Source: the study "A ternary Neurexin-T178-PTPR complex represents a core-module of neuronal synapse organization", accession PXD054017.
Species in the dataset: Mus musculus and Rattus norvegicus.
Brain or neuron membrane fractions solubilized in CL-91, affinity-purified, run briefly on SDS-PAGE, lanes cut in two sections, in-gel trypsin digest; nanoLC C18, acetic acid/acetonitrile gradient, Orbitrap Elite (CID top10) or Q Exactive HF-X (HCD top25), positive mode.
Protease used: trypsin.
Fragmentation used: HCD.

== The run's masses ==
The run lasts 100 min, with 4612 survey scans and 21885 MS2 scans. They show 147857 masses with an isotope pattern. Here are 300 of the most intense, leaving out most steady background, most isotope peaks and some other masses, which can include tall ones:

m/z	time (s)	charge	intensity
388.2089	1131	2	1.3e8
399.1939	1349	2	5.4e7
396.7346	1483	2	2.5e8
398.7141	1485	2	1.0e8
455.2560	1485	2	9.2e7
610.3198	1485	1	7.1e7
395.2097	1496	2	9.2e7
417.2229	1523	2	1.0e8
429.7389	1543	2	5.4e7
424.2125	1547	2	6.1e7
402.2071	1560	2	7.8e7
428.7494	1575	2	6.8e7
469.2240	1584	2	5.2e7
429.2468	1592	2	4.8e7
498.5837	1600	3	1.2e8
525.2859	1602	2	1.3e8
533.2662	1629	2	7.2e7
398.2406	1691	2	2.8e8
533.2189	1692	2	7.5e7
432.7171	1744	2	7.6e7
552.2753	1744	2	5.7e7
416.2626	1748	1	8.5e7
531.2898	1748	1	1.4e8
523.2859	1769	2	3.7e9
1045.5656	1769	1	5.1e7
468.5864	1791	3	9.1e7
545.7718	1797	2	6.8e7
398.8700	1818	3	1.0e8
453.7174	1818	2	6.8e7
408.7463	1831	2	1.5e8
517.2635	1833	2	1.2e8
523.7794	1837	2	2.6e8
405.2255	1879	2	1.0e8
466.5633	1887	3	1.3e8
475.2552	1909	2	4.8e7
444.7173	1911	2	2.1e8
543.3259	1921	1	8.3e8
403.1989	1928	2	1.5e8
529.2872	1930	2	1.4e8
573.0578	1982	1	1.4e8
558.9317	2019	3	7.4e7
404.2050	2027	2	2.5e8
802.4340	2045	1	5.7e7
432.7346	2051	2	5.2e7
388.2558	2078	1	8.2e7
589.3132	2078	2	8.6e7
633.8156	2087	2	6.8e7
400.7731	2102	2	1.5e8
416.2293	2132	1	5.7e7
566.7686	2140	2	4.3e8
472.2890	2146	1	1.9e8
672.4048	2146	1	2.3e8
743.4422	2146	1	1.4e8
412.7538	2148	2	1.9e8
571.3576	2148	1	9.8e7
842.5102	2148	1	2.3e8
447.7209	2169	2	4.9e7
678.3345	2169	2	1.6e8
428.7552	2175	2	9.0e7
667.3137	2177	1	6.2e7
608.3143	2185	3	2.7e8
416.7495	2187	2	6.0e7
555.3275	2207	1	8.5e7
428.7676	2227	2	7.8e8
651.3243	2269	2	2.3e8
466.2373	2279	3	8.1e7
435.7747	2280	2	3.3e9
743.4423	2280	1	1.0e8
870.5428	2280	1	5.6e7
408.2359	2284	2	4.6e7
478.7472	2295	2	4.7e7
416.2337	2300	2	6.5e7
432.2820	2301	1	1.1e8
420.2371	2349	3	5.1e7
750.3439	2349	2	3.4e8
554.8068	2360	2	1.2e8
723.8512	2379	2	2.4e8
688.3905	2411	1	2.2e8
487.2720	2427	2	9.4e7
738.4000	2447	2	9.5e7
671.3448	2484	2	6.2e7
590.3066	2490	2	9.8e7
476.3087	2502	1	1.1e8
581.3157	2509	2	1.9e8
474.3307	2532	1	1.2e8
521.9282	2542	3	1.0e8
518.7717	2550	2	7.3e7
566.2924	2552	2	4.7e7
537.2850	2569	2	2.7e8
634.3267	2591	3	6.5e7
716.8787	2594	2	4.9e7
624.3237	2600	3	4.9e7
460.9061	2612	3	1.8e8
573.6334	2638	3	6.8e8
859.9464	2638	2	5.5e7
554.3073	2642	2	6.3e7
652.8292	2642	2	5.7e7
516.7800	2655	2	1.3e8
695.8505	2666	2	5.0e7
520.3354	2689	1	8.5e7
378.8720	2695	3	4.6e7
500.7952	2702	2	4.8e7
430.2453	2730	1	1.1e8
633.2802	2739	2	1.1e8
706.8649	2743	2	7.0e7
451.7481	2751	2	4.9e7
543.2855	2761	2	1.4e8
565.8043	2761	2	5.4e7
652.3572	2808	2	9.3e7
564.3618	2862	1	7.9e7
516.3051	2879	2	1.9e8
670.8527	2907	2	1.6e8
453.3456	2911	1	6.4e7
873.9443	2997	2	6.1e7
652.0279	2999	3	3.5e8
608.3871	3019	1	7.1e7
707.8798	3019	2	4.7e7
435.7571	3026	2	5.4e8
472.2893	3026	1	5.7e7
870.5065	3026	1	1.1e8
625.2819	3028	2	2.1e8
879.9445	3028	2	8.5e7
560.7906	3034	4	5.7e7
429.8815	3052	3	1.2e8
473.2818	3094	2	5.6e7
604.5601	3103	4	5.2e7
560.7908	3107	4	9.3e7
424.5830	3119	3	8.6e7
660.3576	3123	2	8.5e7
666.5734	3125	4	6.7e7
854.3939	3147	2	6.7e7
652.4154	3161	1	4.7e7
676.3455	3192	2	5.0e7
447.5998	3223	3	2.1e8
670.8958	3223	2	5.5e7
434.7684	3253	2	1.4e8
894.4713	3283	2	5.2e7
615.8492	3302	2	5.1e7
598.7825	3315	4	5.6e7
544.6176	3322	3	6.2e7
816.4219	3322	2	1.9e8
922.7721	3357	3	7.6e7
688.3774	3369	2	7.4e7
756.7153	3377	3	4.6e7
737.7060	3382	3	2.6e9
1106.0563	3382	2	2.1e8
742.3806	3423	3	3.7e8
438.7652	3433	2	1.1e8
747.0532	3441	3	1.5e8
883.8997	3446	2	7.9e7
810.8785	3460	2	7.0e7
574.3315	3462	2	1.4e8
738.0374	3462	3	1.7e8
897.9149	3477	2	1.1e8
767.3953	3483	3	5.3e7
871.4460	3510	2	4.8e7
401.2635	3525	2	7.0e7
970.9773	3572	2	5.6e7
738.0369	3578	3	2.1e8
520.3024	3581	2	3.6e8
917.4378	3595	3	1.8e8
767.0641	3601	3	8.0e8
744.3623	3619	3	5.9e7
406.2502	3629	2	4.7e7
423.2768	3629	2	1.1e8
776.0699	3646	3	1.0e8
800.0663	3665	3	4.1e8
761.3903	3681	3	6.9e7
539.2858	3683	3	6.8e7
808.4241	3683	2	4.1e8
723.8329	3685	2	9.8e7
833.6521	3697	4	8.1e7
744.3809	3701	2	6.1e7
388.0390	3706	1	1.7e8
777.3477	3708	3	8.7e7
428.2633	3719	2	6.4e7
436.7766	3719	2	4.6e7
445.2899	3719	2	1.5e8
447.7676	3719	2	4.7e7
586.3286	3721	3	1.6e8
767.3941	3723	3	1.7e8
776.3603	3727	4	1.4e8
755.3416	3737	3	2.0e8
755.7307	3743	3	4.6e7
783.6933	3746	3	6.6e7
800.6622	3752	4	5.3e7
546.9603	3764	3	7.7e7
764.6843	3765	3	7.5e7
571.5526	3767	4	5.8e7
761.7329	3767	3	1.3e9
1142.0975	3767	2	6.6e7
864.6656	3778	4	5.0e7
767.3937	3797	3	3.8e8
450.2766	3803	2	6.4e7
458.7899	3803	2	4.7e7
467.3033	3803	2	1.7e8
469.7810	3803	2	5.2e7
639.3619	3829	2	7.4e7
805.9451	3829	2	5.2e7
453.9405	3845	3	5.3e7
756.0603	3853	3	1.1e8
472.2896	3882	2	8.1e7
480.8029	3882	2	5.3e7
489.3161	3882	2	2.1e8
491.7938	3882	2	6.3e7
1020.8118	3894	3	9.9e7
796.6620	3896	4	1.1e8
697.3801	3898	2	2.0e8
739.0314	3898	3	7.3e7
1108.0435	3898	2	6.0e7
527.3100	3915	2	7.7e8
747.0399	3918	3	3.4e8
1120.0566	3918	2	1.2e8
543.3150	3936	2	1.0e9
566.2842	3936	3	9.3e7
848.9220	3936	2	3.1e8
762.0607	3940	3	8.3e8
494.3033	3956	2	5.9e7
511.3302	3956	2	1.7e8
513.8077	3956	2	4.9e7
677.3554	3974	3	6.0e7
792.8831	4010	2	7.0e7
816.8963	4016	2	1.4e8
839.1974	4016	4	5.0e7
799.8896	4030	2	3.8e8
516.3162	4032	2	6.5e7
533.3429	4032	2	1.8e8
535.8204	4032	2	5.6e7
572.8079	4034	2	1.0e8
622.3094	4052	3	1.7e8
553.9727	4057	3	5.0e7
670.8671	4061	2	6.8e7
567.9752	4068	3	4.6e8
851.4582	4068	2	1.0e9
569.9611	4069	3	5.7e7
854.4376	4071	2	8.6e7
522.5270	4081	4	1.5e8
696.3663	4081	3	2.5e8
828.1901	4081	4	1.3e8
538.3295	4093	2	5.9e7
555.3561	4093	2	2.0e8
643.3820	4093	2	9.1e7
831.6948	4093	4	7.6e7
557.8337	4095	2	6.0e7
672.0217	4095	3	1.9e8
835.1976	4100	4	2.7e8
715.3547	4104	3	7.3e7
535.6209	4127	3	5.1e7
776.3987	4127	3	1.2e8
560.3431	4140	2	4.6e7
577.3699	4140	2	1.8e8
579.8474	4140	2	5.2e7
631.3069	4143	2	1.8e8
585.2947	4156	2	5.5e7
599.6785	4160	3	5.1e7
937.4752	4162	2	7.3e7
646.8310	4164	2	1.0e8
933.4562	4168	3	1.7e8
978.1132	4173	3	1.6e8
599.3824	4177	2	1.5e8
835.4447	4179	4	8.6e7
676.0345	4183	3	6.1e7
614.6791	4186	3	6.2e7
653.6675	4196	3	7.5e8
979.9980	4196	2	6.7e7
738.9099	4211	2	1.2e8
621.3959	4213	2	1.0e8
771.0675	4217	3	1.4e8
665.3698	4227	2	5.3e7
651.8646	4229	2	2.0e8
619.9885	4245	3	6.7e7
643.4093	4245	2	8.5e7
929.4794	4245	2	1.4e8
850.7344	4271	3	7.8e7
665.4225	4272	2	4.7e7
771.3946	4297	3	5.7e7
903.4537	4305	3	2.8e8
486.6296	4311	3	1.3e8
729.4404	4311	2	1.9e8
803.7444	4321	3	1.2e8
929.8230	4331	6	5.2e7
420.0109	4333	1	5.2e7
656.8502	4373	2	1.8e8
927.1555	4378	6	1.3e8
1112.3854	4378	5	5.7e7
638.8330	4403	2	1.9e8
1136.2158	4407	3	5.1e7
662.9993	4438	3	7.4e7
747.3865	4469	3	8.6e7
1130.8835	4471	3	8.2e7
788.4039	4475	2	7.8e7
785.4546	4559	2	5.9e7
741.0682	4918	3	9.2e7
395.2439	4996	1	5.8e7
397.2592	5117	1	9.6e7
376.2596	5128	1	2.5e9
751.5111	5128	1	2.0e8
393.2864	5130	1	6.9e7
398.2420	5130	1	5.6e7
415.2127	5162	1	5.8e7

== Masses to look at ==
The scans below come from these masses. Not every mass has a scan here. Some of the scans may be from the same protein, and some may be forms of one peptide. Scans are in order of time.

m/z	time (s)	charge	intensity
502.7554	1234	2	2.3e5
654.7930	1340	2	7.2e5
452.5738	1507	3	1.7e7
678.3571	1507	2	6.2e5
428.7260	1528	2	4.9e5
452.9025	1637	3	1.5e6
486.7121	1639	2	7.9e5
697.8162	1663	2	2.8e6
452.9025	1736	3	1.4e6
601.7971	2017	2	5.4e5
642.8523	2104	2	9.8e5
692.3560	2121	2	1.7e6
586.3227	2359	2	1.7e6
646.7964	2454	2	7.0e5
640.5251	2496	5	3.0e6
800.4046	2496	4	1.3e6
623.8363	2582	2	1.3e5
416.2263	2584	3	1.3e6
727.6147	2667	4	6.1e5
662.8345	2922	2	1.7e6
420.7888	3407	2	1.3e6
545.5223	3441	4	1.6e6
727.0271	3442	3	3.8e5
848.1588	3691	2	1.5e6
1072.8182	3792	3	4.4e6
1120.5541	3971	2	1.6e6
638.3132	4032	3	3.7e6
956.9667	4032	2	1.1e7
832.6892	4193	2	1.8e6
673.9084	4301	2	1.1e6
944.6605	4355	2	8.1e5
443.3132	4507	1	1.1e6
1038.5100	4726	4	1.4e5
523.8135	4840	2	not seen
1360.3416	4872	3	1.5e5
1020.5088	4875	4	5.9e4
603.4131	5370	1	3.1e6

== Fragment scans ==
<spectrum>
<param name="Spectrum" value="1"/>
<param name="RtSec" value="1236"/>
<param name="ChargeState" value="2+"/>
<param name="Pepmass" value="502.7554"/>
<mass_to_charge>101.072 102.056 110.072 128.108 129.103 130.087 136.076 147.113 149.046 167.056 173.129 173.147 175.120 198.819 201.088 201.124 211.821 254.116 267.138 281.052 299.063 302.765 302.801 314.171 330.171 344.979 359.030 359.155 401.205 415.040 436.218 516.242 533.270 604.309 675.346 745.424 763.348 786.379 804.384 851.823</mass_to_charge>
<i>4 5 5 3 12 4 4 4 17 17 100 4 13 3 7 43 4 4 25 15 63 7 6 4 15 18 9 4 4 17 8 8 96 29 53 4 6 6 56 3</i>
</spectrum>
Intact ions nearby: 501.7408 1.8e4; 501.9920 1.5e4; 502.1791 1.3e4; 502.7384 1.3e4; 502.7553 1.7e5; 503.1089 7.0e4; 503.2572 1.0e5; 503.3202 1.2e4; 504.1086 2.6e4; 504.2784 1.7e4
Proposed peptide: SLEAAPSSSR [99%]
Protein: Large ribosomal subunit protein mL46 (Mrpl46, Q5RK00, Rattus norvegicus)
Peak labels: Imm-E = 102.056 | a2 = 173.129 | y1 = 175.120 | int. EA = 201.088 | b2 = 201.124 | y5^2+ = 267.138 | int. LEA = 314.171 | b3 = 330.171 | int. PSSS = 359.155 | b4 = 401.205 | y4 = 436.218 | y5-NH3 = 516.242 | y5 = 533.270 | y6 = 604.309 | y7 = 675.346 | y8-H2O = 786.379 | y8 = 804.384

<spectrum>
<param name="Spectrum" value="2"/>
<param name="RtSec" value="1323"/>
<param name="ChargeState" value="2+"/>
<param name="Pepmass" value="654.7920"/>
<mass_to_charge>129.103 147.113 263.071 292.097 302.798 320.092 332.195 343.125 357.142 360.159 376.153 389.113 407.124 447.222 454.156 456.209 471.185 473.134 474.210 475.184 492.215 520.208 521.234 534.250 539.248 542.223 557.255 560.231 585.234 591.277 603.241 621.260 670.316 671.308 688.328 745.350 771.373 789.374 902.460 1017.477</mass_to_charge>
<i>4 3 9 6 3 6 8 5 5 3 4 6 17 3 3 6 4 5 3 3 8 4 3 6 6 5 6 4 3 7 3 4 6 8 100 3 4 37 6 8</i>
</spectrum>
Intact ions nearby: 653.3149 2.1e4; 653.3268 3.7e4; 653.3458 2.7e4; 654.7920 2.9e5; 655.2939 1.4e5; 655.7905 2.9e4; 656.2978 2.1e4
Proposed peptide: SGM(+15.99)DLTPGSDNAK [99%]
Protein: Astrotactin-1 (Astn1, Q61137, Mus musculus)
Peak labels: y1-H2O = 129.103 | y1 = 147.113 | int. M(+15.99)D = 263.071 | b3 = 292.097 | int. GM(+15.99)D = 320.092 | y3 = 332.195 | b4-CH4SO = 343.125 | int. PGSD = 357.142 | int. M(+15.99)DL = 376.153 | b4-H2O = 389.113 | b4 = 407.124 | y4 = 447.222 | b5-CH4SO = 456.209 | int. PGSDN = 471.185 | a5 = 492.215 | b5 = 520.208 | y5 = 534.250 | int. PGSDNA = 542.223 | b6-CH4SO = 557.255 | y6 = 591.277 | b6-H2O = 603.241 | b6 = 621.260 | y7-H2O = 670.316 | y7-NH3 = 671.308 | y7 = 688.328 | y8-H2O = 771.373 | y8 = 789.374 | y9 = 902.460 | y10 = 1017.477

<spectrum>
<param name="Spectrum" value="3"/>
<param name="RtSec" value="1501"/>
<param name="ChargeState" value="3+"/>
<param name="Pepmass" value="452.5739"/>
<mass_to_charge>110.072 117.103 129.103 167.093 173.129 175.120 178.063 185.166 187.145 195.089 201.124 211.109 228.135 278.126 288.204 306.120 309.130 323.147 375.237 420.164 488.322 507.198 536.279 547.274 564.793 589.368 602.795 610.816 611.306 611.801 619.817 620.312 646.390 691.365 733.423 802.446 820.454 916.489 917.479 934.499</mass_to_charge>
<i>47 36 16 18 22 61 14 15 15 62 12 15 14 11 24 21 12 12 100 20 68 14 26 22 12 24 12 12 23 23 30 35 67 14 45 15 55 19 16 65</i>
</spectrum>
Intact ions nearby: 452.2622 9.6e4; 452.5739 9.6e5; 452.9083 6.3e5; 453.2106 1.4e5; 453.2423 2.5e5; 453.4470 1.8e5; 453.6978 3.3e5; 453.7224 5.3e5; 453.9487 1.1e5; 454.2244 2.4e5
Proposed peptide: VQGHNSSGTLSIR [99%]
Protein: Astrotactin-1 (Astn1, Q61137, Mus musculus)
Peak labels: Imm-H = 110.072 | int. GH-CO = 167.093 | int. LS-CO = 173.129 | y1 = 175.120 | int. GH = 195.089 | int. LS = 201.124 | b2-NH3 = 211.109 | b2 = 228.135 | y2 = 288.204 | int. GHN = 309.130 | int. QGH = 323.147 | y3 = 375.237 | y4 = 488.322 | y10^2+ = 536.279 | y11^2+ = 564.793 | y5 = 589.368 | y12-H2O^2+ = 619.817 | y12-NH3^2+ = 620.312 | y6 = 646.390 | y7 = 733.423 | y8-H2O = 802.446 | y8 = 820.454 | y9-H2O = 916.489 | y9-NH3 = 917.479 | y9 = 934.499

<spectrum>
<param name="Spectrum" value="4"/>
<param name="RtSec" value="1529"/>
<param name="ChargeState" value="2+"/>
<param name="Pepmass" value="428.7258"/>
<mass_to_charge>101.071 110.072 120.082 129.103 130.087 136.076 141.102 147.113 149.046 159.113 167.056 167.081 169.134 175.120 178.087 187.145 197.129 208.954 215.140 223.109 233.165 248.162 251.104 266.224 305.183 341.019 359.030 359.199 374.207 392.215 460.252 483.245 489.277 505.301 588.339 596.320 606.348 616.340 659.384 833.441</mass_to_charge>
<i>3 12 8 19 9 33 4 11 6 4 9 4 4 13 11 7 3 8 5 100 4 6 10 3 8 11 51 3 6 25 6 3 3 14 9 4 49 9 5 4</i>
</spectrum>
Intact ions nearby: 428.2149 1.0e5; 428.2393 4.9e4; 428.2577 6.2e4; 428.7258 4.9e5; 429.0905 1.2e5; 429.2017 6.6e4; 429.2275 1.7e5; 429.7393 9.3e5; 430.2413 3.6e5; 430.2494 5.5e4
Proposed peptide: SYTLSGTK [99%]
Protein: Glutaryl-CoA dehydrogenase, mitochondrial (Gcdh, A6IY64, Rattus norvegicus)
Peak labels: y1-H2O = 129.103 | y1-NH3 = 130.087 | Imm-Y = 136.076 | y1 = 147.113 | int. TL-CO = 187.145 | int. TL-H2O = 197.129 | int. TL = 215.140 | a2 = 223.109 | y2 = 248.162 | b2 = 251.104 | y3 = 305.183 | y4-H2O = 374.207 | y4 = 392.215 | y5 = 505.301 | y6-H2O = 588.339 | y6 = 606.348

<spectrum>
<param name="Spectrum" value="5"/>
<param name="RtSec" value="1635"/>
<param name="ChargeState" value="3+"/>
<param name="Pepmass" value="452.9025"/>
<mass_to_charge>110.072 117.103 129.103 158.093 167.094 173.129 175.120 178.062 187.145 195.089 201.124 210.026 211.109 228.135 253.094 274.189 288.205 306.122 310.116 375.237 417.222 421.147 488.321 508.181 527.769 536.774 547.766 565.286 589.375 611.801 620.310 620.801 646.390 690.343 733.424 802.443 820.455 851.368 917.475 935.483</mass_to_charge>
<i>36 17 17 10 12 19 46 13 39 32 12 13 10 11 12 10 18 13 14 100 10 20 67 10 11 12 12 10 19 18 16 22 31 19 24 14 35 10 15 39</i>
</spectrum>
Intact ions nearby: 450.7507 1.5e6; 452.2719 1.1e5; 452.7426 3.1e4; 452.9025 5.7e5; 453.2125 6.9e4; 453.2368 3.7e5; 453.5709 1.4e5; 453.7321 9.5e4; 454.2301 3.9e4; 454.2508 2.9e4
Against scan 3, this peptide measures about 0.99 Da heavier. Shared peaks include scan 3's y1, y2, y3, y4, y5, y6, y7 and y8. Shifted by that mass, divided by the ion's charge: scan 3's y9 to 935.483, y10^2+ to 536.774, y11^2+ to 565.286.
Proposed peptide: VQGHN(+0.98)SSGTLSIR [99%]
Protein: Astrotactin-1 (Astn1, Q61137, Mus musculus)
Peak labels: Imm-H = 110.072 | y1-NH3 = 158.093 | int. GH-CO = 167.094 | int. LS-CO = 173.129 | y1 = 175.120 | int. GH = 195.089 | int. LS = 201.124 | b2-NH3 = 211.109 | b2 = 228.135 | int. HN(+0.98) = 253.094 | y2 = 288.205 | int. GHN(+0.98) = 310.116 | y3 = 375.237 | y4 = 488.321 | y10-H2O^2+ = 527.769 | y10^2+ = 536.774 | y11^2+ = 565.286 | y5 = 589.375 | y12-H2O^2+ = 620.310 | y12-NH3^2+ = 620.801 | y6 = 646.390 | y7 = 733.424 | y8-H2O = 802.443 | y8 = 820.455 | b9-H2O = 851.368 | y9-H2O = 917.475 | y9 = 935.483

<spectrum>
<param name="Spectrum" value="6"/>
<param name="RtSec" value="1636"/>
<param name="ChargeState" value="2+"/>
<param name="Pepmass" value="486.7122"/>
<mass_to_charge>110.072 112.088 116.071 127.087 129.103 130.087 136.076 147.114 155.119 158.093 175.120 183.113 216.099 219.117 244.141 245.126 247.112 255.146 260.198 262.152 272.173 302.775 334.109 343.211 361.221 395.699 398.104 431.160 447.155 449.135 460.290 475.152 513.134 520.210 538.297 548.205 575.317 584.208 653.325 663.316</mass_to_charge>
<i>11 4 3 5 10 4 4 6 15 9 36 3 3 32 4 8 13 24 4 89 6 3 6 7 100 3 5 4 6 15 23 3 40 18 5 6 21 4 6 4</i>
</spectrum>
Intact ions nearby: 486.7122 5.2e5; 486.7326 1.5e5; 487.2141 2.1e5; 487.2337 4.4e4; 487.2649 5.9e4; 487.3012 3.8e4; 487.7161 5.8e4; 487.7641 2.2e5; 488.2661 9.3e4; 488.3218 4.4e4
Proposed peptide: M(+15.99)VC(+47.98)DVVSR [90%]
Protein: Guanine nucleotide-binding protein G(o) subunit alpha (Gnao1, P59215, Rattus norvegicus)
Peak labels: Imm-R-NH3 = 112.088 | y1-NH3 = 158.093 | y1 = 175.120 | b2-CH4SO = 183.113 | a2 = 219.117 | y2-H2O = 244.141 | y2-NH3 = 245.126 | b2 = 247.112 | y2 = 262.152 | b3-CH4SO = 334.109 | y3-H2O = 343.211 | y3 = 361.221 | b3 = 398.104 | b4-CH4SO = 449.135 | y4 = 460.290 | b4 = 513.134 | b5-CH4SO = 548.205 | y5 = 575.317

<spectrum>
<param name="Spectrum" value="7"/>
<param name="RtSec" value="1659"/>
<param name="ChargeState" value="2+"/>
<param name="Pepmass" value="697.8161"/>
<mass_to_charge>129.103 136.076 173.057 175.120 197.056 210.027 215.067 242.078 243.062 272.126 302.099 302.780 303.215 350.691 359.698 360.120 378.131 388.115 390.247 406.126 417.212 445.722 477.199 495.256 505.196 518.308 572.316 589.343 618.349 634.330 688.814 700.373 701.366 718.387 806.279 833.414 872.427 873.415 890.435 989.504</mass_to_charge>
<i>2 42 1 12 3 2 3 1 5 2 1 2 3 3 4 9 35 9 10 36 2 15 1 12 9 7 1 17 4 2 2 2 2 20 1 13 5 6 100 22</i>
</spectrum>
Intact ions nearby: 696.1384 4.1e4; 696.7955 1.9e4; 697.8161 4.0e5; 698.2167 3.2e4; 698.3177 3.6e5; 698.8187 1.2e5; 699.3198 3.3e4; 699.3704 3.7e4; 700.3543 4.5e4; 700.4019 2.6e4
Proposed peptide: unknown

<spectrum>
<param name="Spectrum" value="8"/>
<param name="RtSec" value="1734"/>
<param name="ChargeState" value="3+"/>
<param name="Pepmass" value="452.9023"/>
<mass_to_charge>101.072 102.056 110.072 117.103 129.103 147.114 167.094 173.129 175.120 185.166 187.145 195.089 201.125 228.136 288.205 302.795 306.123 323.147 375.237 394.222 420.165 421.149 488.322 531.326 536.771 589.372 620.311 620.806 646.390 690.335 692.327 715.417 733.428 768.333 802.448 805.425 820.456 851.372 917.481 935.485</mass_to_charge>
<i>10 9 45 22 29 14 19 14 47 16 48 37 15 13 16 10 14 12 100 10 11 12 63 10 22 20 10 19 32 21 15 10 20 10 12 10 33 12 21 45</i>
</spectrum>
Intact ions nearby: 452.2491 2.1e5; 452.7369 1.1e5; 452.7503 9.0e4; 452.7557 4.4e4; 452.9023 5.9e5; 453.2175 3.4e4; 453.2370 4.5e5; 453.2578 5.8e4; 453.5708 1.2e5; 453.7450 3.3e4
The same precursor as scan 5, but 2 min later. Shared peaks include that scan's y3, y4, y5, y6, y7, y8, y9 and y10^2+.
Proposed peptide: VQGHN(+0.98)SSGTLSIR [98%]
Protein: Astrotactin-1 (Astn1, Q61137, Mus musculus)
Peak labels: Imm-Q = 101.072 | Imm-H = 110.072 | int. GH-CO = 167.094 | int. LS-CO = 173.129 | y1 = 175.120 | int. GH = 195.089 | int. LS = 201.125 | b2 = 228.136 | y2 = 288.205 | int. QGH = 323.147 | y3 = 375.237 | y4 = 488.322 | y10^2+ = 536.771 | y5 = 589.372 | y12-H2O^2+ = 620.311 | y12-NH3^2+ = 620.806 | y6 = 646.390 | y7-H2O = 715.417 | y7 = 733.428 | b8 = 768.333 | y8-H2O = 802.448 | y8 = 820.456 | b9-H2O = 851.372 | y9-H2O = 917.481 | y9 = 935.485

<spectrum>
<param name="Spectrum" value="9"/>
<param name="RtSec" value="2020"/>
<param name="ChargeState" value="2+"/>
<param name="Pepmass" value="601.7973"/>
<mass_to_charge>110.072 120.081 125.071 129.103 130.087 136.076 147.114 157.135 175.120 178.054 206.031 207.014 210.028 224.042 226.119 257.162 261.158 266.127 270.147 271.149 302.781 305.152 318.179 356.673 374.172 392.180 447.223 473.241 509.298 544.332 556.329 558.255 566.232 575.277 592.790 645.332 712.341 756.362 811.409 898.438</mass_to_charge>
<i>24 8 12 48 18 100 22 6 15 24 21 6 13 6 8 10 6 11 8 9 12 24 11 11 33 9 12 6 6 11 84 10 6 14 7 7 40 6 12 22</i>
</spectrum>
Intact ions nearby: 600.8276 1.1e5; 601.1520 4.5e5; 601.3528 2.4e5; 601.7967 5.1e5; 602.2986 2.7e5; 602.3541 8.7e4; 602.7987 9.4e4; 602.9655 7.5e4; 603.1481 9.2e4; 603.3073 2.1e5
Proposed peptide: (+27.99)-LYSVHQEGNK [90%]
Protein: T-complex protein 1 subunit theta (Cct8, P42932, Mus musculus)
Peak labels: Imm-H = 110.072 | y1-H2O = 129.103 | y1-NH3 = 130.087 | Imm-Y = 136.076 | y1 = 147.114 | y2 = 261.158 | int. HQ = 266.127 | b2 = 305.152 | y3 = 318.179 | y6^2+ = 356.673 | b3-H2O = 374.172 | b3 = 392.180 | y4 = 447.223 | b4-H2O = 473.241 | y5-NH3 = 558.255 | y5 = 575.277 | precursor-H2O^2+ = 592.790 | y6 = 712.341 | b6 = 756.362 | y7 = 811.409 | y8 = 898.438

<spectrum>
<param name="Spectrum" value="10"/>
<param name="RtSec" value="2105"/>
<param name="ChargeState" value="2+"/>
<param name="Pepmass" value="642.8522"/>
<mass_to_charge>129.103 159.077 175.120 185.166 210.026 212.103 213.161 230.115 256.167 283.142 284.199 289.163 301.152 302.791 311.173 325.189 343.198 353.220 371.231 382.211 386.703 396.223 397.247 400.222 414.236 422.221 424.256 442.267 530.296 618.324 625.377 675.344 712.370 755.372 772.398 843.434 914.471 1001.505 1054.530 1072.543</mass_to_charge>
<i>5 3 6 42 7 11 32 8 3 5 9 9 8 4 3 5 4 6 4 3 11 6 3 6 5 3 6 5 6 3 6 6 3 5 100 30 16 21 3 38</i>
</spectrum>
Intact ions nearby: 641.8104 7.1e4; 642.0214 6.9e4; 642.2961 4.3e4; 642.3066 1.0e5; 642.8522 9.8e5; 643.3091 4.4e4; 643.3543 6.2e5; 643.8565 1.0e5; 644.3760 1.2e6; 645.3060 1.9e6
Proposed peptide: LVASAAPGSLEGGR [99%]
Protein: Synapse differentiation-inducing gene protein 1 (Syndig1, A2ANU3, Mus musculus)
Peak labels: int. AS = 159.077 | y1 = 175.120 | a2 = 185.166 | int. ASA-H2O = 212.103 | b2 = 213.161 | int. ASA = 230.115 | b3 = 284.199 | y3 = 289.163 | int. ASAA = 301.152 | b4-H2O = 353.220 | b4 = 371.231 | y8^2+ = 386.703 | y9^2+ = 422.221 | b5-H2O = 424.256 | b5 = 442.267 | y6 = 618.324 | y7 = 675.344 | y8-NH3 = 755.372 | y8 = 772.398 | y9 = 843.434 | y10 = 914.471 | y11 = 1001.505 | y12-H2O = 1054.530 | y12 = 1072.543

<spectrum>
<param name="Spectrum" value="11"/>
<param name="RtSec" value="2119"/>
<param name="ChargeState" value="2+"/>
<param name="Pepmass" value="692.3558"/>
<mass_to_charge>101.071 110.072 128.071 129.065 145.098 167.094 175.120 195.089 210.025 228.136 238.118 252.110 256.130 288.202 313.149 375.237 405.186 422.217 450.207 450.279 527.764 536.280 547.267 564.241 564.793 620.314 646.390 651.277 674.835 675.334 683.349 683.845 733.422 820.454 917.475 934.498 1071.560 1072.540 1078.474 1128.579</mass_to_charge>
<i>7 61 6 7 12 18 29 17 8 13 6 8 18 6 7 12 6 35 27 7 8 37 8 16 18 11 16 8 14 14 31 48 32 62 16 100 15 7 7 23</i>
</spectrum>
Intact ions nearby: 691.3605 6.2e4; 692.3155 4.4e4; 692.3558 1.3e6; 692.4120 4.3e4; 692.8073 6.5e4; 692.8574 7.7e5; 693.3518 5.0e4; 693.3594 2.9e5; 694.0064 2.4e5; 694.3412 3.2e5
Compared with scan 3, the neutral mass is about 28.00 Da heavier. Shared peaks include that scan's y2, y3, y6, y7, y8, y9, y10^2+ and y11^2+. Shifted by that mass: scan 3's b2 to 256.130.
Proposed peptide: (+27.99)-VQGHNSSGTLSIR [90%]
Protein: Astrotactin-1 (Astn1, Q61137, Mus musculus)
Peak labels: Imm-Q = 101.071 | Imm-H = 110.072 | b1 = 128.071 | int. GH-CO = 167.094 | y1 = 175.120 | int. GH = 195.089 | a2 = 228.136 | b2-H2O = 238.118 | int. HN = 252.110 | b2 = 256.130 | y2 = 288.202 | b3 = 313.149 | y3 = 375.237 | a4 = 422.217 | b4 = 450.207 | y10-NH3^2+ = 527.764 | y10^2+ = 536.280 | y11^2+ = 564.793 | y12-NH3^2+ = 620.314 | y6 = 646.390 | precursor-H2O^2+ = 683.349 | precursor-NH3^2+ = 683.845 | y7 = 733.422 | y8 = 820.454 | y9-NH3 = 917.475 | y9 = 934.498 | y10 = 1071.560 | y11 = 1128.579

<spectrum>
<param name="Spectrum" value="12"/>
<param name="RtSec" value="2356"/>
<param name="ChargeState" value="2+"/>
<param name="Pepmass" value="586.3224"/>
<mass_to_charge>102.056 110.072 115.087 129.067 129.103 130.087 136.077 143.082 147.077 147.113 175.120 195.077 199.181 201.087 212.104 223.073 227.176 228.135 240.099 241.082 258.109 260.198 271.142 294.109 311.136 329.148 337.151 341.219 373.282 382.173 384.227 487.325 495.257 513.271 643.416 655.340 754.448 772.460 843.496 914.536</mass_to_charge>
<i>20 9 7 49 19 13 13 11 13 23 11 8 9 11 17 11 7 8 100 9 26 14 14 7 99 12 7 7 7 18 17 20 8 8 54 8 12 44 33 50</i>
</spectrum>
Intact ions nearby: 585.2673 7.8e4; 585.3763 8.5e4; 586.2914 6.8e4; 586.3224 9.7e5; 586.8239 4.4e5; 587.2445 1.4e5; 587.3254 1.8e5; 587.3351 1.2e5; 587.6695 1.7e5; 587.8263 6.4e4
Proposed peptide: EQAAEGVNLIK [99%]
Protein: Mitochondrial ribosomal protein S22 (Mrps22, Q0D2L2, Rattus norvegicus)
Peak labels: a1 = 102.056 | int. AA-CO = 115.087 | y1-H2O = 129.103 | y1-NH3 = 130.087 | int. AA = 143.082 | y1 = 147.113 | int. LI-CO = 199.181 | int. AE = 201.087 | int. LI = 227.176 | int. NL = 228.135 | b2-H2O = 240.099 | b2-NH3 = 241.082 | b2 = 258.109 | y2 = 260.198 | int. QAA = 271.142 | b3-H2O = 311.136 | b3 = 329.148 | int. NLI = 341.219 | y3 = 373.282 | b4-H2O = 382.173 | int. GVNL = 384.227 | y4 = 487.325 | y6 = 643.416 | y7-H2O = 754.448 | y7 = 772.460 | y8 = 843.496 | y9 = 914.536

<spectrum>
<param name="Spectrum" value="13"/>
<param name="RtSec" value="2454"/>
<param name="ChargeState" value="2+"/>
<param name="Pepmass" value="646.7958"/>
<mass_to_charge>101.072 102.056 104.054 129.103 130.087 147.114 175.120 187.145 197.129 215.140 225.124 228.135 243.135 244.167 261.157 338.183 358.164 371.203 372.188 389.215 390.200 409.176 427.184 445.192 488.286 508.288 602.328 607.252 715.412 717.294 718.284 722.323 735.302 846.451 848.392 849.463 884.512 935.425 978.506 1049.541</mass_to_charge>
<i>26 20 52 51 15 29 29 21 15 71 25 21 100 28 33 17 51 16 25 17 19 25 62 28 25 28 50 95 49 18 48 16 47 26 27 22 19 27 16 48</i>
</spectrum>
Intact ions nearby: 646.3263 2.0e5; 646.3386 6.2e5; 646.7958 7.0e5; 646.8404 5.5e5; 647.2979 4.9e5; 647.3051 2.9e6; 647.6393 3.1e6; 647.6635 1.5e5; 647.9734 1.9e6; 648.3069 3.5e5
Proposed peptide: (+27.99)-TLDSLQGC(+57.02)NEK [90%]
Protein: Astrotactin-1 (Astn1, Q61137, Mus musculus)
Peak labels: Imm-Q = 101.072 | a1 = 102.056 | y1-H2O = 129.103 | y1-NH3 = 130.087 | y1 = 147.114 | a2 = 215.140 | b2-H2O = 225.124 | b2 = 243.135 | b3 = 358.164 | y3-H2O = 372.188 | y3 = 390.200 | b4-H2O = 427.184 | b4 = 445.192 | y5 = 607.252 | y6-H2O = 717.294 | y6-NH3 = 718.284 | y6 = 735.302 | y7 = 848.392 | y8 = 935.425

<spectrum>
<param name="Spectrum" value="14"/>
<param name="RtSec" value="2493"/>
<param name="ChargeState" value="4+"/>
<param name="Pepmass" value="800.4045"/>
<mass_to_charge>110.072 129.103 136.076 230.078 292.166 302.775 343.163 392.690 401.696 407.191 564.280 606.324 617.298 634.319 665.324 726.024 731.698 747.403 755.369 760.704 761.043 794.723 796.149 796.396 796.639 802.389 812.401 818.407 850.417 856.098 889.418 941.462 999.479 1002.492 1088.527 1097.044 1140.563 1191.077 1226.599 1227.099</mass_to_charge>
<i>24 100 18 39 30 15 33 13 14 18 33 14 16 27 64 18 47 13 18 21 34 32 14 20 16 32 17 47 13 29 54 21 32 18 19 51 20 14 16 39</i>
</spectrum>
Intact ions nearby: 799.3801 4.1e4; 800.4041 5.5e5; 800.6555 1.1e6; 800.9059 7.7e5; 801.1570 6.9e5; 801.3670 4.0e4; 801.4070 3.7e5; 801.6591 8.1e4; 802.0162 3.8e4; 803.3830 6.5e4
Proposed peptide: YKDNIIATSPVDSNHQQATLLSHTSSSQR [90%]
Protein: Astrotactin-1 (Astn1, Q61137, Mus musculus)
Peak labels: Imm-H = 110.072 | Imm-Y = 136.076 | int. DN = 230.078 | b2 = 292.166 | int. DNI = 343.163 | y7-H2O^2+ = 392.690 | y7^2+ = 401.696 | b3 = 407.191 | y5 = 564.280 | a5 = 606.324 | b5-NH3 = 617.298 | b5 = 634.319 | y6 = 665.324 | y20^3+ = 731.698 | b6 = 747.403 | y21^3+ = 760.704 | y21^3+ iso1 = 761.043 | precursor-NH3^4+ = 796.149 | precursor-NH3^4+ iso1 = 796.396 | y7 = 802.389 | y8 = 889.418 | y17^2+ = 941.462 | y9 = 1002.492 | y20-NH3^2+ = 1088.527 | y20^2+ = 1097.044 | y21^2+ = 1140.563 | y22^2+ = 1191.077 | y23^2+ = 1226.599 | y23^2+ iso1 = 1227.099

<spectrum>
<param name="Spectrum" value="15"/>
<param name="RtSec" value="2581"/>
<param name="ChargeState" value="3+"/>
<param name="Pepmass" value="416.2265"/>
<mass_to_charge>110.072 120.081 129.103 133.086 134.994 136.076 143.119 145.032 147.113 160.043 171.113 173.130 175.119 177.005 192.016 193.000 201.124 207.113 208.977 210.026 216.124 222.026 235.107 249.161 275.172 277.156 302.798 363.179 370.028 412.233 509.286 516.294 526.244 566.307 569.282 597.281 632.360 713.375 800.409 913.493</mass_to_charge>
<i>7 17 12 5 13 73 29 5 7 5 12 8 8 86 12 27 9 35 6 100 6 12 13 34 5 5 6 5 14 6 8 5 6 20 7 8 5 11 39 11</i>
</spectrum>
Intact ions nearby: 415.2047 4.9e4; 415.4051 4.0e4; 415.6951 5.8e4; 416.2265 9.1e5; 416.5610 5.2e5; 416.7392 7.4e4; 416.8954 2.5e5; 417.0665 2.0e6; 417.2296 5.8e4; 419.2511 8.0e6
Proposed peptide: VAYISFGPHAGK [99%]
Protein: Large ribosomal subunit protein eL14 (Rpl14, Q63507, Rattus norvegicus)
Peak labels: Imm-H = 110.072 | Imm-F = 120.081 | y1-H2O = 129.103 | Imm-Y = 136.076 | a2 = 143.119 | y1 = 147.113 | b2 = 171.113 | y3 = 275.172 | int. GPHA = 363.179 | y4 = 412.233 | y5 = 509.286 | y6 = 566.307 | y7 = 713.375 | y8 = 800.409 | y9 = 913.493

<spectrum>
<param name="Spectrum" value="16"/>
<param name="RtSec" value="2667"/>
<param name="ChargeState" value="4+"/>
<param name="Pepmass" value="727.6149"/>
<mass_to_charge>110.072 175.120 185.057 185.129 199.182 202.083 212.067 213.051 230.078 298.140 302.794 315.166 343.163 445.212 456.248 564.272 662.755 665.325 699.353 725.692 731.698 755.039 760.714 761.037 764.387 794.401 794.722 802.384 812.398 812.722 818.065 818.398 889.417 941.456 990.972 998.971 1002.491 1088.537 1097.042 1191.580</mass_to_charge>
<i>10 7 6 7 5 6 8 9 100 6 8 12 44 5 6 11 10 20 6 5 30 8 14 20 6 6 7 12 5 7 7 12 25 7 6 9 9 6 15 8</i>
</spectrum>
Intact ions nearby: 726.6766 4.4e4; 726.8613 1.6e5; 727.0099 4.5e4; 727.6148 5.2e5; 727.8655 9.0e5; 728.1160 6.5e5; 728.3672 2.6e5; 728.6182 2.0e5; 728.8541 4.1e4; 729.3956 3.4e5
Against scan 14, the neutral mass is about 291.16 Da lighter. Shared peaks include scan 14's y5, y6, y7, y8, y20^2+, y20^3+ and y21^3+. Shifted by that mass: scan 14's b5 to 343.163 (b3 here), b6 to 456.248 (b4 here).
Proposed peptide: DNIIATSPVDSNHQQATLLSHTSSSQR [99%]
Protein: Astrotactin-1 (Astn1, Q61137, Mus musculus)
Peak labels: Imm-H = 110.072 | y1 = 175.120 | int. IA = 185.129 | a2 = 202.083 | b2-H2O = 212.067 | b2-NH3 = 213.051 | b2 = 230.078 | a3 = 315.166 | b3 = 343.163 | y8^2+ = 445.212 | b4 = 456.248 | y5 = 564.272 | y6 = 665.325 | y20^3+ = 731.698 | y21^3+ = 760.714 | y7 = 802.384 | y23^3+ = 818.065 | y23^3+ iso1 = 818.398 | y8 = 889.417 | y20-NH3^2+ = 1088.537 | y20^2+ = 1097.042

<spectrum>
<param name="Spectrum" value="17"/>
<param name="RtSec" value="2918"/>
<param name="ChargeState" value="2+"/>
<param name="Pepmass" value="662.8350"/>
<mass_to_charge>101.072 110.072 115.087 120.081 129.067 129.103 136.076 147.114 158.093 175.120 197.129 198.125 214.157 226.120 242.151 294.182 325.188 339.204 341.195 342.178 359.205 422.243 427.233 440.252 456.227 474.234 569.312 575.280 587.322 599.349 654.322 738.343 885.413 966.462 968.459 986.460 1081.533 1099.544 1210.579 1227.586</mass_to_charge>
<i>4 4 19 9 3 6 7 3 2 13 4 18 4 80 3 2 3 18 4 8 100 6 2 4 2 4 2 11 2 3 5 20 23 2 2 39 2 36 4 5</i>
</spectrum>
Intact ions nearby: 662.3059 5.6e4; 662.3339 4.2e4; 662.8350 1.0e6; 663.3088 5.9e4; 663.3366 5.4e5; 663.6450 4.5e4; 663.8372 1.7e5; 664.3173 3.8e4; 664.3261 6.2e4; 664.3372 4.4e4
Proposed peptide: PQLTFYTDPSR [99%]
Protein: Astrotactin-1 (Astn1, Q61137, Mus musculus)
Peak labels: Imm-Q = 101.072 | Imm-F = 120.081 | Imm-Y = 136.076 | y1-NH3 = 158.093 | y1 = 175.120 | a2 = 198.125 | int. QL-CO = 214.157 | b2 = 226.120 | int. QL = 242.151 | b3 = 339.204 | y3-H2O = 341.195 | y3-NH3 = 342.178 | y3 = 359.205 | b4-H2O = 422.243 | b4 = 440.252 | y4-H2O = 456.227 | y4 = 474.234 | b5-H2O = 569.312 | y5 = 575.280 | b5 = 587.322 | precursor-NH3^2+ = 654.322 | y6 = 738.343 | y7 = 885.413 | b8 = 966.462 | y8-H2O = 968.459 | y8 = 986.460 | y9-H2O = 1081.533 | y9 = 1099.544 | y10-NH3 = 1210.579

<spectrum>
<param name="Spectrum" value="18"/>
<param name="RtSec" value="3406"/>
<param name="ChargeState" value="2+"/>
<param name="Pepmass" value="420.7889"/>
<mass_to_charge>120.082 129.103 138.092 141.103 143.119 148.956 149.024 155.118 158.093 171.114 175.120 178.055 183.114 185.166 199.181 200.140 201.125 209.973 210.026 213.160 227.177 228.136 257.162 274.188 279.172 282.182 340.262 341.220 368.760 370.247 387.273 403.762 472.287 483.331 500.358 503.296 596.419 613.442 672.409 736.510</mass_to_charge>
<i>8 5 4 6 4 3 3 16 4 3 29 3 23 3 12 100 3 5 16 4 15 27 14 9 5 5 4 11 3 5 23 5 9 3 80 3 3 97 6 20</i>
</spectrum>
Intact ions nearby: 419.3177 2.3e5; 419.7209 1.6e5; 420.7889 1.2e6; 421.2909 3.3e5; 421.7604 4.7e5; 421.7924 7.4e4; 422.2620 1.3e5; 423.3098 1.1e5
Proposed peptide: NLILLVR [95%]
Protein: Large ribosomal subunit protein mL46 (Mrpl46, Q5RK00, Rattus norvegicus)
Peak labels: y1-NH3 = 158.093 | y1 = 175.120 | int. LV-CO = 185.166 | int. LI-CO = 199.181 | a2 = 200.140 | int. LV = 213.160 | int. LI = 227.177 | b2 = 228.136 | y2-NH3 = 257.162 | y2 = 274.188 | int. LIL = 340.262 | b3 = 341.220 | y3-NH3 = 370.247 | y3 = 387.273 | y4-NH3 = 483.331 | y4 = 500.358 | y5-NH3 = 596.419 | y5 = 613.442

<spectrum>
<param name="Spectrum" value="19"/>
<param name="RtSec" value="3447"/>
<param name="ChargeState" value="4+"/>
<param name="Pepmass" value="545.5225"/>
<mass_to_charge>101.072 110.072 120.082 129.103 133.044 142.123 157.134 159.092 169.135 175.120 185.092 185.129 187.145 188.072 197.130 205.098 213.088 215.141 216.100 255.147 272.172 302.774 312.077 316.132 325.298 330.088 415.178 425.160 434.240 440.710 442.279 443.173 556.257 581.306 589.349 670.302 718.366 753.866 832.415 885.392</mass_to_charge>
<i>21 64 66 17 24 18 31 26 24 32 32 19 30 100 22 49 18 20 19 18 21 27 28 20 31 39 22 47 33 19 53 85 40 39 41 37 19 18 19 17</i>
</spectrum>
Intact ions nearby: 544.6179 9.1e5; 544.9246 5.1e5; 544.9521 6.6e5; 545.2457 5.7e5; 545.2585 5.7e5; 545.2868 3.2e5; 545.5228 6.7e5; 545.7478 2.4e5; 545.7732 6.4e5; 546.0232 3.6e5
Proposed peptide: ITSEELHYFVQNHFTSAR [90%]
Protein: Cytochrome b-c1 complex subunit 2, mitochondrial (Uqcrc2, P32551, Rattus norvegicus)
Peak labels: Imm-Q = 101.072 | Imm-H = 110.072 | Imm-F = 120.082 | y1 = 175.120 | a2 = 187.145 | b2-H2O = 197.130 | b2 = 215.141 | y4 = 434.240 | y5 = 581.306 | y6 = 718.366 | y12^2+ = 753.866 | y7 = 832.415

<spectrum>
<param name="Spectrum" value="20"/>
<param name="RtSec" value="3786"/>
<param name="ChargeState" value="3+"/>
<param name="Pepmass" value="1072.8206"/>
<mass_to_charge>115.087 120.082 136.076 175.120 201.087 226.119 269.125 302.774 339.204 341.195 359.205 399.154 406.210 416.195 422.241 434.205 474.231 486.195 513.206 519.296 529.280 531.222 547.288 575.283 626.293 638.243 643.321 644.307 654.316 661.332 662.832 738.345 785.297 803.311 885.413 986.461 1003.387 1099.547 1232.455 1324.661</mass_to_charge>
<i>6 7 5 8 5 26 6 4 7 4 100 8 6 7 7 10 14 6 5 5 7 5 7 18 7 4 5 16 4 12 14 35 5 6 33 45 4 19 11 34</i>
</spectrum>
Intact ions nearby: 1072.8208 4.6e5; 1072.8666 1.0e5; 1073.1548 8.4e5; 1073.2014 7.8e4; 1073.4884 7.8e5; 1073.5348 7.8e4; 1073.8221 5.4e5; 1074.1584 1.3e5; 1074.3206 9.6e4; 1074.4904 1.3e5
Compared with scan 17, this peptide measures about 1891.78 Da heavier. The peaks in common include scan 17's y1, y3, y4, y5, y6, y7, y8 and y9.
Proposed peptide: AGSAFLNPEGDSSTEAENDPQLTFYTDPSR [90%]
Protein: Astrotactin-1 (Astn1, Q61137, Mus musculus)
Peak labels: Imm-F = 120.082 | Imm-Y = 136.076 | y1 = 175.120 | int. EA = 201.087 | int. PQ = 226.119 | b4-H2O = 269.125 | int. PQL = 339.204 | y3-H2O = 341.195 | y3 = 359.205 | int. PEGD = 399.154 | a5 = 406.210 | b5-H2O = 416.195 | b5 = 434.205 | y4 = 474.231 | a6 = 519.296 | b6-H2O = 529.280 | b6 = 547.288 | y5 = 575.283 | b7-H2O = 643.321 | b7-NH3 = 644.307 | y11-NH3^2+ = 654.316 | b7 = 661.332 | y11^2+ = 662.832 | y6 = 738.345 | y7 = 885.413 | y8 = 986.461 | y9 = 1099.547 | y11 = 1324.661

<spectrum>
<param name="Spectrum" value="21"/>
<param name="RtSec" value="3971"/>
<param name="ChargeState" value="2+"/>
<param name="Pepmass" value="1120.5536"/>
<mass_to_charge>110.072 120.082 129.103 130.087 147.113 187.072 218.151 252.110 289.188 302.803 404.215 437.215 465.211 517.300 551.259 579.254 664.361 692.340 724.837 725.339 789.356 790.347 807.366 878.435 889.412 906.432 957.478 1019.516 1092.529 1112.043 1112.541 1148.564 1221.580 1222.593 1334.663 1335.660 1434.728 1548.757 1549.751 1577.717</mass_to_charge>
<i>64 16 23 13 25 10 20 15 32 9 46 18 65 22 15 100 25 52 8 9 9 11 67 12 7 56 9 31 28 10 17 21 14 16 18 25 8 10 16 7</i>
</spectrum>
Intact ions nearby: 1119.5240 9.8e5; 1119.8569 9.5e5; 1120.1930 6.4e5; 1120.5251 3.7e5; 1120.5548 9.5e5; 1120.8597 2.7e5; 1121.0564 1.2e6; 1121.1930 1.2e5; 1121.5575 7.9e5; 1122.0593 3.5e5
Proposed peptide: (+27.99)-LGEHNINVLEGNEQFVNSAK [40%]; alternatively another sequence or form [60%]
Protein: Trypsin-4 (Try4, Q9R0T7, Mus musculus) (or a close relative), if the peptide is right
Peak labels: Imm-H = 110.072 | Imm-F = 120.082 | y1-H2O = 129.103 | y1-NH3 = 130.087 | y1 = 147.113 | int. GE = 187.072 | y2 = 218.151 | int. HN = 252.110 | a4 = 437.215 | b4 = 465.211 | a5 = 551.259 | b5 = 579.254 | b6 = 692.340 | b7-NH3 = 789.356 | precursor-NH3^2+ = 1112.043 | precursor-NH3^2+ iso1 = 1112.541 | y12 = 1335.660 | y13 = 1434.728

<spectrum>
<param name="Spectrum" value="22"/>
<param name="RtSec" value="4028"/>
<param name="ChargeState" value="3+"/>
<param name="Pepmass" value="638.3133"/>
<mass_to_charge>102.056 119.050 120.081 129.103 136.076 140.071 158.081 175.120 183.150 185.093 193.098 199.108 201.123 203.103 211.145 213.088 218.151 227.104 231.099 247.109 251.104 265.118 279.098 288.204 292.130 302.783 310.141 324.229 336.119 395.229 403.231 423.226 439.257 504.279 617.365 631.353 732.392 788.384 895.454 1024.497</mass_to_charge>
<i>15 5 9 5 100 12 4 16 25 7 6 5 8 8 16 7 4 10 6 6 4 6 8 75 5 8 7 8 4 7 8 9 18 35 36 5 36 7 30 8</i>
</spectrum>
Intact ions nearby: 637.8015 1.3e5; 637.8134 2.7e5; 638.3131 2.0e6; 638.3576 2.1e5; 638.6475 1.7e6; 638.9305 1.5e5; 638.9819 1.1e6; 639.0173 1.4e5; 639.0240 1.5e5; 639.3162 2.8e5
Proposed peptide: ETPILDGYEYDITDLR [99%]
Protein: Astrotactin-1 (Astn1, Q61137, Mus musculus)
Peak labels: a1 = 102.056 | Imm-Y = 136.076 | y1 = 175.120 | int. PI-CO = 183.150 | int. TP = 199.108 | a2 = 203.103 | int. PI = 211.145 | b2-H2O = 213.088 | b2 = 231.099 | int. YD-CO = 251.104 | int. YD = 279.098 | y2 = 288.204 | b3-H2O = 310.141 | int. PIL = 324.229 | int. DGY = 336.119 | y3 = 403.231 | b4-H2O = 423.226 | int. PILD = 439.257 | y4 = 504.279 | y5 = 617.365 | y6 = 732.392 | y7 = 895.454 | y8 = 1024.497

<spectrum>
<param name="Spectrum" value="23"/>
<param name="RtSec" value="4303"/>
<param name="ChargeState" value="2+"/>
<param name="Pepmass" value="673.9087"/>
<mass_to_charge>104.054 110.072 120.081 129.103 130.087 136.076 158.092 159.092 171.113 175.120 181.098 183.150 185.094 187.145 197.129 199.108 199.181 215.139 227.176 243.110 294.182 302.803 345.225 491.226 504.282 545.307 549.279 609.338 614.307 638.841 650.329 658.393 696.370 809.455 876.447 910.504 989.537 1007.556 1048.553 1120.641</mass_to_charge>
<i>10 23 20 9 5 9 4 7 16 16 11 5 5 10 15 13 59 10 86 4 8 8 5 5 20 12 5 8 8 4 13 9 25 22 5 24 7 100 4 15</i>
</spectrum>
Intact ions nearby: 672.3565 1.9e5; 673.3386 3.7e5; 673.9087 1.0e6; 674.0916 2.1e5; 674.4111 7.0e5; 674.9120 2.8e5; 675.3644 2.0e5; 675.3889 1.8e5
Proposed peptide: ILLPTLSSFISR [99%]
Protein: Guided entry of tail-anchored proteins factor 1 (Get1, Q6P6S5, Rattus norvegicus)
Peak labels: Imm-F = 120.081 | y1-NH3 = 158.092 | int. PT-CO = 171.113 | y1 = 175.120 | int. PT-H2O = 181.098 | int. TL-CO = 187.145 | int. TL-H2O = 197.129 | int. PT = 199.108 | a2 = 199.181 | int. TL = 215.139 | b2 = 227.176 | y9^2+ = 504.282 | y5 = 609.338 | y6 = 696.370 | y7 = 809.455 | y8 = 910.504 | y9-H2O = 989.537 | y9 = 1007.556 | y10 = 1120.641

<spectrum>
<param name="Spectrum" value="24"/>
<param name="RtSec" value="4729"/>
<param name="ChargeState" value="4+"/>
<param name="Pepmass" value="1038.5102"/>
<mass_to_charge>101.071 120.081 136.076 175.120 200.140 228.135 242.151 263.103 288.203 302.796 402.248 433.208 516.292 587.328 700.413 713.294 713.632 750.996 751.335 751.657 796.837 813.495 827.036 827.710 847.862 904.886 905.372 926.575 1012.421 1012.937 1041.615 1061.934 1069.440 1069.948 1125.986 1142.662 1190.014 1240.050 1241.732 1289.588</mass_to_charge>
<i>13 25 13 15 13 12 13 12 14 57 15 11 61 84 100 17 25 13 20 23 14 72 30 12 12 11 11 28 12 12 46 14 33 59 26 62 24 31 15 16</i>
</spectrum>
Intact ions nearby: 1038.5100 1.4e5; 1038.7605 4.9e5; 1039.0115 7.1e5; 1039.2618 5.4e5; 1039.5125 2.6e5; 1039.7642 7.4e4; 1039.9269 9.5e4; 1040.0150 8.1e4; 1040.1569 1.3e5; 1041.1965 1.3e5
Proposed peptide: SPNKEIYC(+57.02)HMTC(+57.02)ATDTNNIQVVFDAVTDIIIANNLR [90%]
Protein: Guanine nucleotide-binding protein G(o) subunit alpha (Gnao1, P59215, Rattus norvegicus)
Peak labels: Imm-Q = 101.071 | Imm-F = 120.081 | Imm-Y = 136.076 | y1 = 175.120 | int. NI-CO = 200.140 | int. NI = 228.135 | int. IQ = 242.151 | int. FD = 263.103 | y2 = 288.203 | y3 = 402.248 | int. VFDA = 433.208 | y4 = 516.292 | y5 = 587.328 | y6 = 700.413 | b18^3+ = 713.294 | b18^3+ iso1 = 713.632 | b19^3+ = 750.996 | b19^3+ iso1 = 751.335 | b13^2+ = 796.837 | y7 = 813.495 | b15^2+ = 904.886 | y8 = 926.575 | b17^2+ = 1012.421 | y9 = 1041.615 | b18^2+ = 1069.440 | b18^2+ iso1 = 1069.948 | b19^2+ = 1125.986 | y10 = 1142.662 | b20^2+ = 1190.014 | y11 = 1241.732

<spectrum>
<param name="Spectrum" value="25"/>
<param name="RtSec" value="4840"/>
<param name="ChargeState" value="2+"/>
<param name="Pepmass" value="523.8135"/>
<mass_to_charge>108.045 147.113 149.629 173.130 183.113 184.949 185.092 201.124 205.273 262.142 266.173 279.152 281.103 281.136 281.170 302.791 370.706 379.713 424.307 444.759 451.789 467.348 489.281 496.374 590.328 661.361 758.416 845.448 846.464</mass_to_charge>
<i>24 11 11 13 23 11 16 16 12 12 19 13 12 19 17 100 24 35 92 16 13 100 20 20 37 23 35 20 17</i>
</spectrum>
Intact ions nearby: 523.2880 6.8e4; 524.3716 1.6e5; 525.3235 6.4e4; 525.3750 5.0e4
Proposed peptide: no peptide assigned
Part of the spectrum fits: LSSPATLNSR, charge 2, m/z 523.29; its peaks: b2 = 201.124 | y4 = 489.281 | y5 = 590.328 | y6 = 661.361 | y7 = 758.416 | y8 = 845.448

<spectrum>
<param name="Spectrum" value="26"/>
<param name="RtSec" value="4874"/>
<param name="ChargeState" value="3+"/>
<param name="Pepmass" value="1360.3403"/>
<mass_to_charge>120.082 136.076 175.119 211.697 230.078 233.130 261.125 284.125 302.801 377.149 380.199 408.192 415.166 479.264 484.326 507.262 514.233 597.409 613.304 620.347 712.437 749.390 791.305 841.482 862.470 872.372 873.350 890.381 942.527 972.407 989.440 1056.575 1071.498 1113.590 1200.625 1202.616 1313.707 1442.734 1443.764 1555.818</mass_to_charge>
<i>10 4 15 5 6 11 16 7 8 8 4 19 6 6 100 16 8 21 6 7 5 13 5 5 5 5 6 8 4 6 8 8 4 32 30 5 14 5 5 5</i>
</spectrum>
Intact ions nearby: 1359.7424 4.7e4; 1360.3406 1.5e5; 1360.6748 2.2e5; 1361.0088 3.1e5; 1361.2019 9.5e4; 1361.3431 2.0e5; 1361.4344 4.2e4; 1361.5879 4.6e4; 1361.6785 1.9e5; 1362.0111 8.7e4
Proposed peptide: NDFPGEMVVVDDLENTELPYFVLEISGNTEDIPLVR [90%]
Protein: Astrotactin-1 (Astn1, Q61137, Mus musculus)
Peak labels: Imm-F = 120.082 | Imm-Y = 136.076 | y1 = 175.119 | b2 = 230.078 | int. PY-CO = 233.130 | int. PY = 261.125 | int. PGE = 284.125 | b3 = 377.149 | int. PYF = 408.192 | int. PGEM = 415.166 | y4 = 484.326 | int. PYFV = 507.262 | int. PGEMV = 514.233 | y5 = 597.409 | int. PGEMVV = 613.304 | int. PYFVL = 620.347 | y6 = 712.437 | int. PYFVLE = 749.390 | b7 = 791.305 | y7 = 841.482 | b8-H2O = 872.372 | b8-NH3 = 873.350 | b8 = 890.381 | y8 = 942.527 | b9-NH3 = 972.407 | b9 = 989.440 | y9 = 1056.575 | y10 = 1113.590 | y11 = 1200.625 | y12 = 1313.707

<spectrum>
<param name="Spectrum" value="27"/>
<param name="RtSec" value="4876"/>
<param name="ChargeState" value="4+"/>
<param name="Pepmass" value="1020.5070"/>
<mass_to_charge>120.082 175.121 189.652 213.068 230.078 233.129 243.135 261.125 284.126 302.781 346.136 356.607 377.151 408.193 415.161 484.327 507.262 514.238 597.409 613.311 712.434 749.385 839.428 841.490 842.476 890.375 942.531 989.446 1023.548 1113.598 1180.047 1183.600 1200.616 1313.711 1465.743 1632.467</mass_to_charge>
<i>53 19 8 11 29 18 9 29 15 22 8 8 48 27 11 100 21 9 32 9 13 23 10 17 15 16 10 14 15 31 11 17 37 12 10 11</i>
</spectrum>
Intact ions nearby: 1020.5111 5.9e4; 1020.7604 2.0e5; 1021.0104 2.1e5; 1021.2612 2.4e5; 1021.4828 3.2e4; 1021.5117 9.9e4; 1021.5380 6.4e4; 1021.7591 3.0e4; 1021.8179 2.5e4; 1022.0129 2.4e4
The same neutral mass as scan 26, in a different charge state and at about the same time. Shared peaks include scan 26's y4, y5, y6, y7, y8, y10, y11 and y12.
Proposed peptide: NDFPGEMVVVDDLENTELPYFVLEISGNTEDIPLVR [90%]
Protein: Astrotactin-1 (Astn1, Q61137, Mus musculus)
Peak labels: Imm-F = 120.082 | y1 = 175.121 | b2 = 230.078 | int. PY-CO = 233.129 | int. LE = 243.135 | int. PY = 261.125 | int. PGE = 284.126 | b3 = 377.151 | int. PYF = 408.193 | y4 = 484.327 | int. PYFV = 507.262 | int. PGEMV = 514.238 | y5 = 597.409 | y6 = 712.434 | y7 = 841.490 | b8 = 890.375 | y8 = 942.531 | b9 = 989.446 | y10 = 1113.598 | y11-NH3 = 1183.600 | y11 = 1200.616 | y12 = 1313.711

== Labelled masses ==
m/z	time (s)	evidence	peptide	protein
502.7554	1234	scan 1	SLEAAPSSSR	Mrpl46
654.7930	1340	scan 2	SGM(+15.99)DLTPGSDNAK	Astn1
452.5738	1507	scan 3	VQGHNSSGTLSIR	Astn1
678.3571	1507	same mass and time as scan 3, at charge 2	VQGHNSSGTLSIR	Astn1
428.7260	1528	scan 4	SYTLSGTK	Gcdh
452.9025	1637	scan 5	VQGHN(+0.98)SSGTLSIR	Astn1
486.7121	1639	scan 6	M(+15.99)VC(+47.98)DVVSR	Gnao1
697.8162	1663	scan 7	no label	-
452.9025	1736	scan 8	VQGHN(+0.98)SSGTLSIR	Astn1
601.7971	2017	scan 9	(+27.99)-LYSVHQEGNK	Cct8
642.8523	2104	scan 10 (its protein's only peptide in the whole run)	LVASAAPGSLEGGR	Syndig1 (rests on one peptide)
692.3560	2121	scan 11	(+27.99)-VQGHNSSGTLSIR	Astn1
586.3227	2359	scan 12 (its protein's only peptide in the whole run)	EQAAEGVNLIK	Mrps22 (rests on one peptide)
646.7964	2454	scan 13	(+27.99)-TLDSLQGC(+57.02)NEK	Astn1
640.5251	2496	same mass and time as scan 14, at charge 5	YKDNIIATSPVDSNHQQATLLSHTSSSQR	Astn1
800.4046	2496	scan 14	YKDNIIATSPVDSNHQQATLLSHTSSSQR	Astn1
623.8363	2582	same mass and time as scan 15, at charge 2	VAYISFGPHAGK	Rpl14
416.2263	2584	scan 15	VAYISFGPHAGK	Rpl14
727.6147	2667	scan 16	DNIIATSPVDSNHQQATLLSHTSSSQR	Astn1
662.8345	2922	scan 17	PQLTFYTDPSR	Astn1
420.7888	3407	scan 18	NLILLVR	Mrpl46
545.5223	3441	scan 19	ITSEELHYFVQNHFTSAR	Uqcrc2
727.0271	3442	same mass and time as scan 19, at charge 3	ITSEELHYFVQNHFTSAR	Uqcrc2
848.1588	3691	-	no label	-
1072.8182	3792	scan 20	AGSAFLNPEGDSSTEAENDPQLTFYTDPSR	Astn1
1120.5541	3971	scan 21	(+27.99)-LGEHNINVLEGNEQFVNSAK (only a guess)	Try4 (or a close relative), if the peptide is right
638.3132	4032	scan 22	ETPILDGYEYDITDLR	Astn1
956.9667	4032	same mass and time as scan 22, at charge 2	ETPILDGYEYDITDLR	Astn1
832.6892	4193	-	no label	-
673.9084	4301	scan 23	ILLPTLSSFISR	Get1
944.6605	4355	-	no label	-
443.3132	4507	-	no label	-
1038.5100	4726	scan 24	SPNKEIYC(+57.02)HMTC(+57.02)ATDTNNIQVVFDAVTDIIIANNLR	Gnao1
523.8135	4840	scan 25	no label	-
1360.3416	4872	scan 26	NDFPGEMVVVDDLENTELPYFVLEISGNTEDIPLVR	Astn1
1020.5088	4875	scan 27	NDFPGEMVVVDDLENTELPYFVLEISGNTEDIPLVR	Astn1
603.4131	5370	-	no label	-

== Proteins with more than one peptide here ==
- Scans 1 and 18: 2 peptides of Large ribosomal subunit protein mL46 (Mrpl46, Q5RK00, Rattus norvegicus). These scans cover residues 31-40 and 154-160 of its 277 residues.
- Scans 2, 3, 5, 8, 11, 13, 14, 16, 17, 20, 22, 26 and 27: 9 peptides of Astrotactin-1 (Astn1, Q61137, Mus musculus). These scans cover residues 72-107, 222-250, 271-294, 301-329 and 338-367 of its 1302 residues.
- Scans 6 and 24: 2 peptides of Guanine nucleotide-binding protein G(o) subunit alpha (Gnao1, P59215, Rattus norvegicus). These scans cover residues 106-113 and 314-349 of its 354 residues.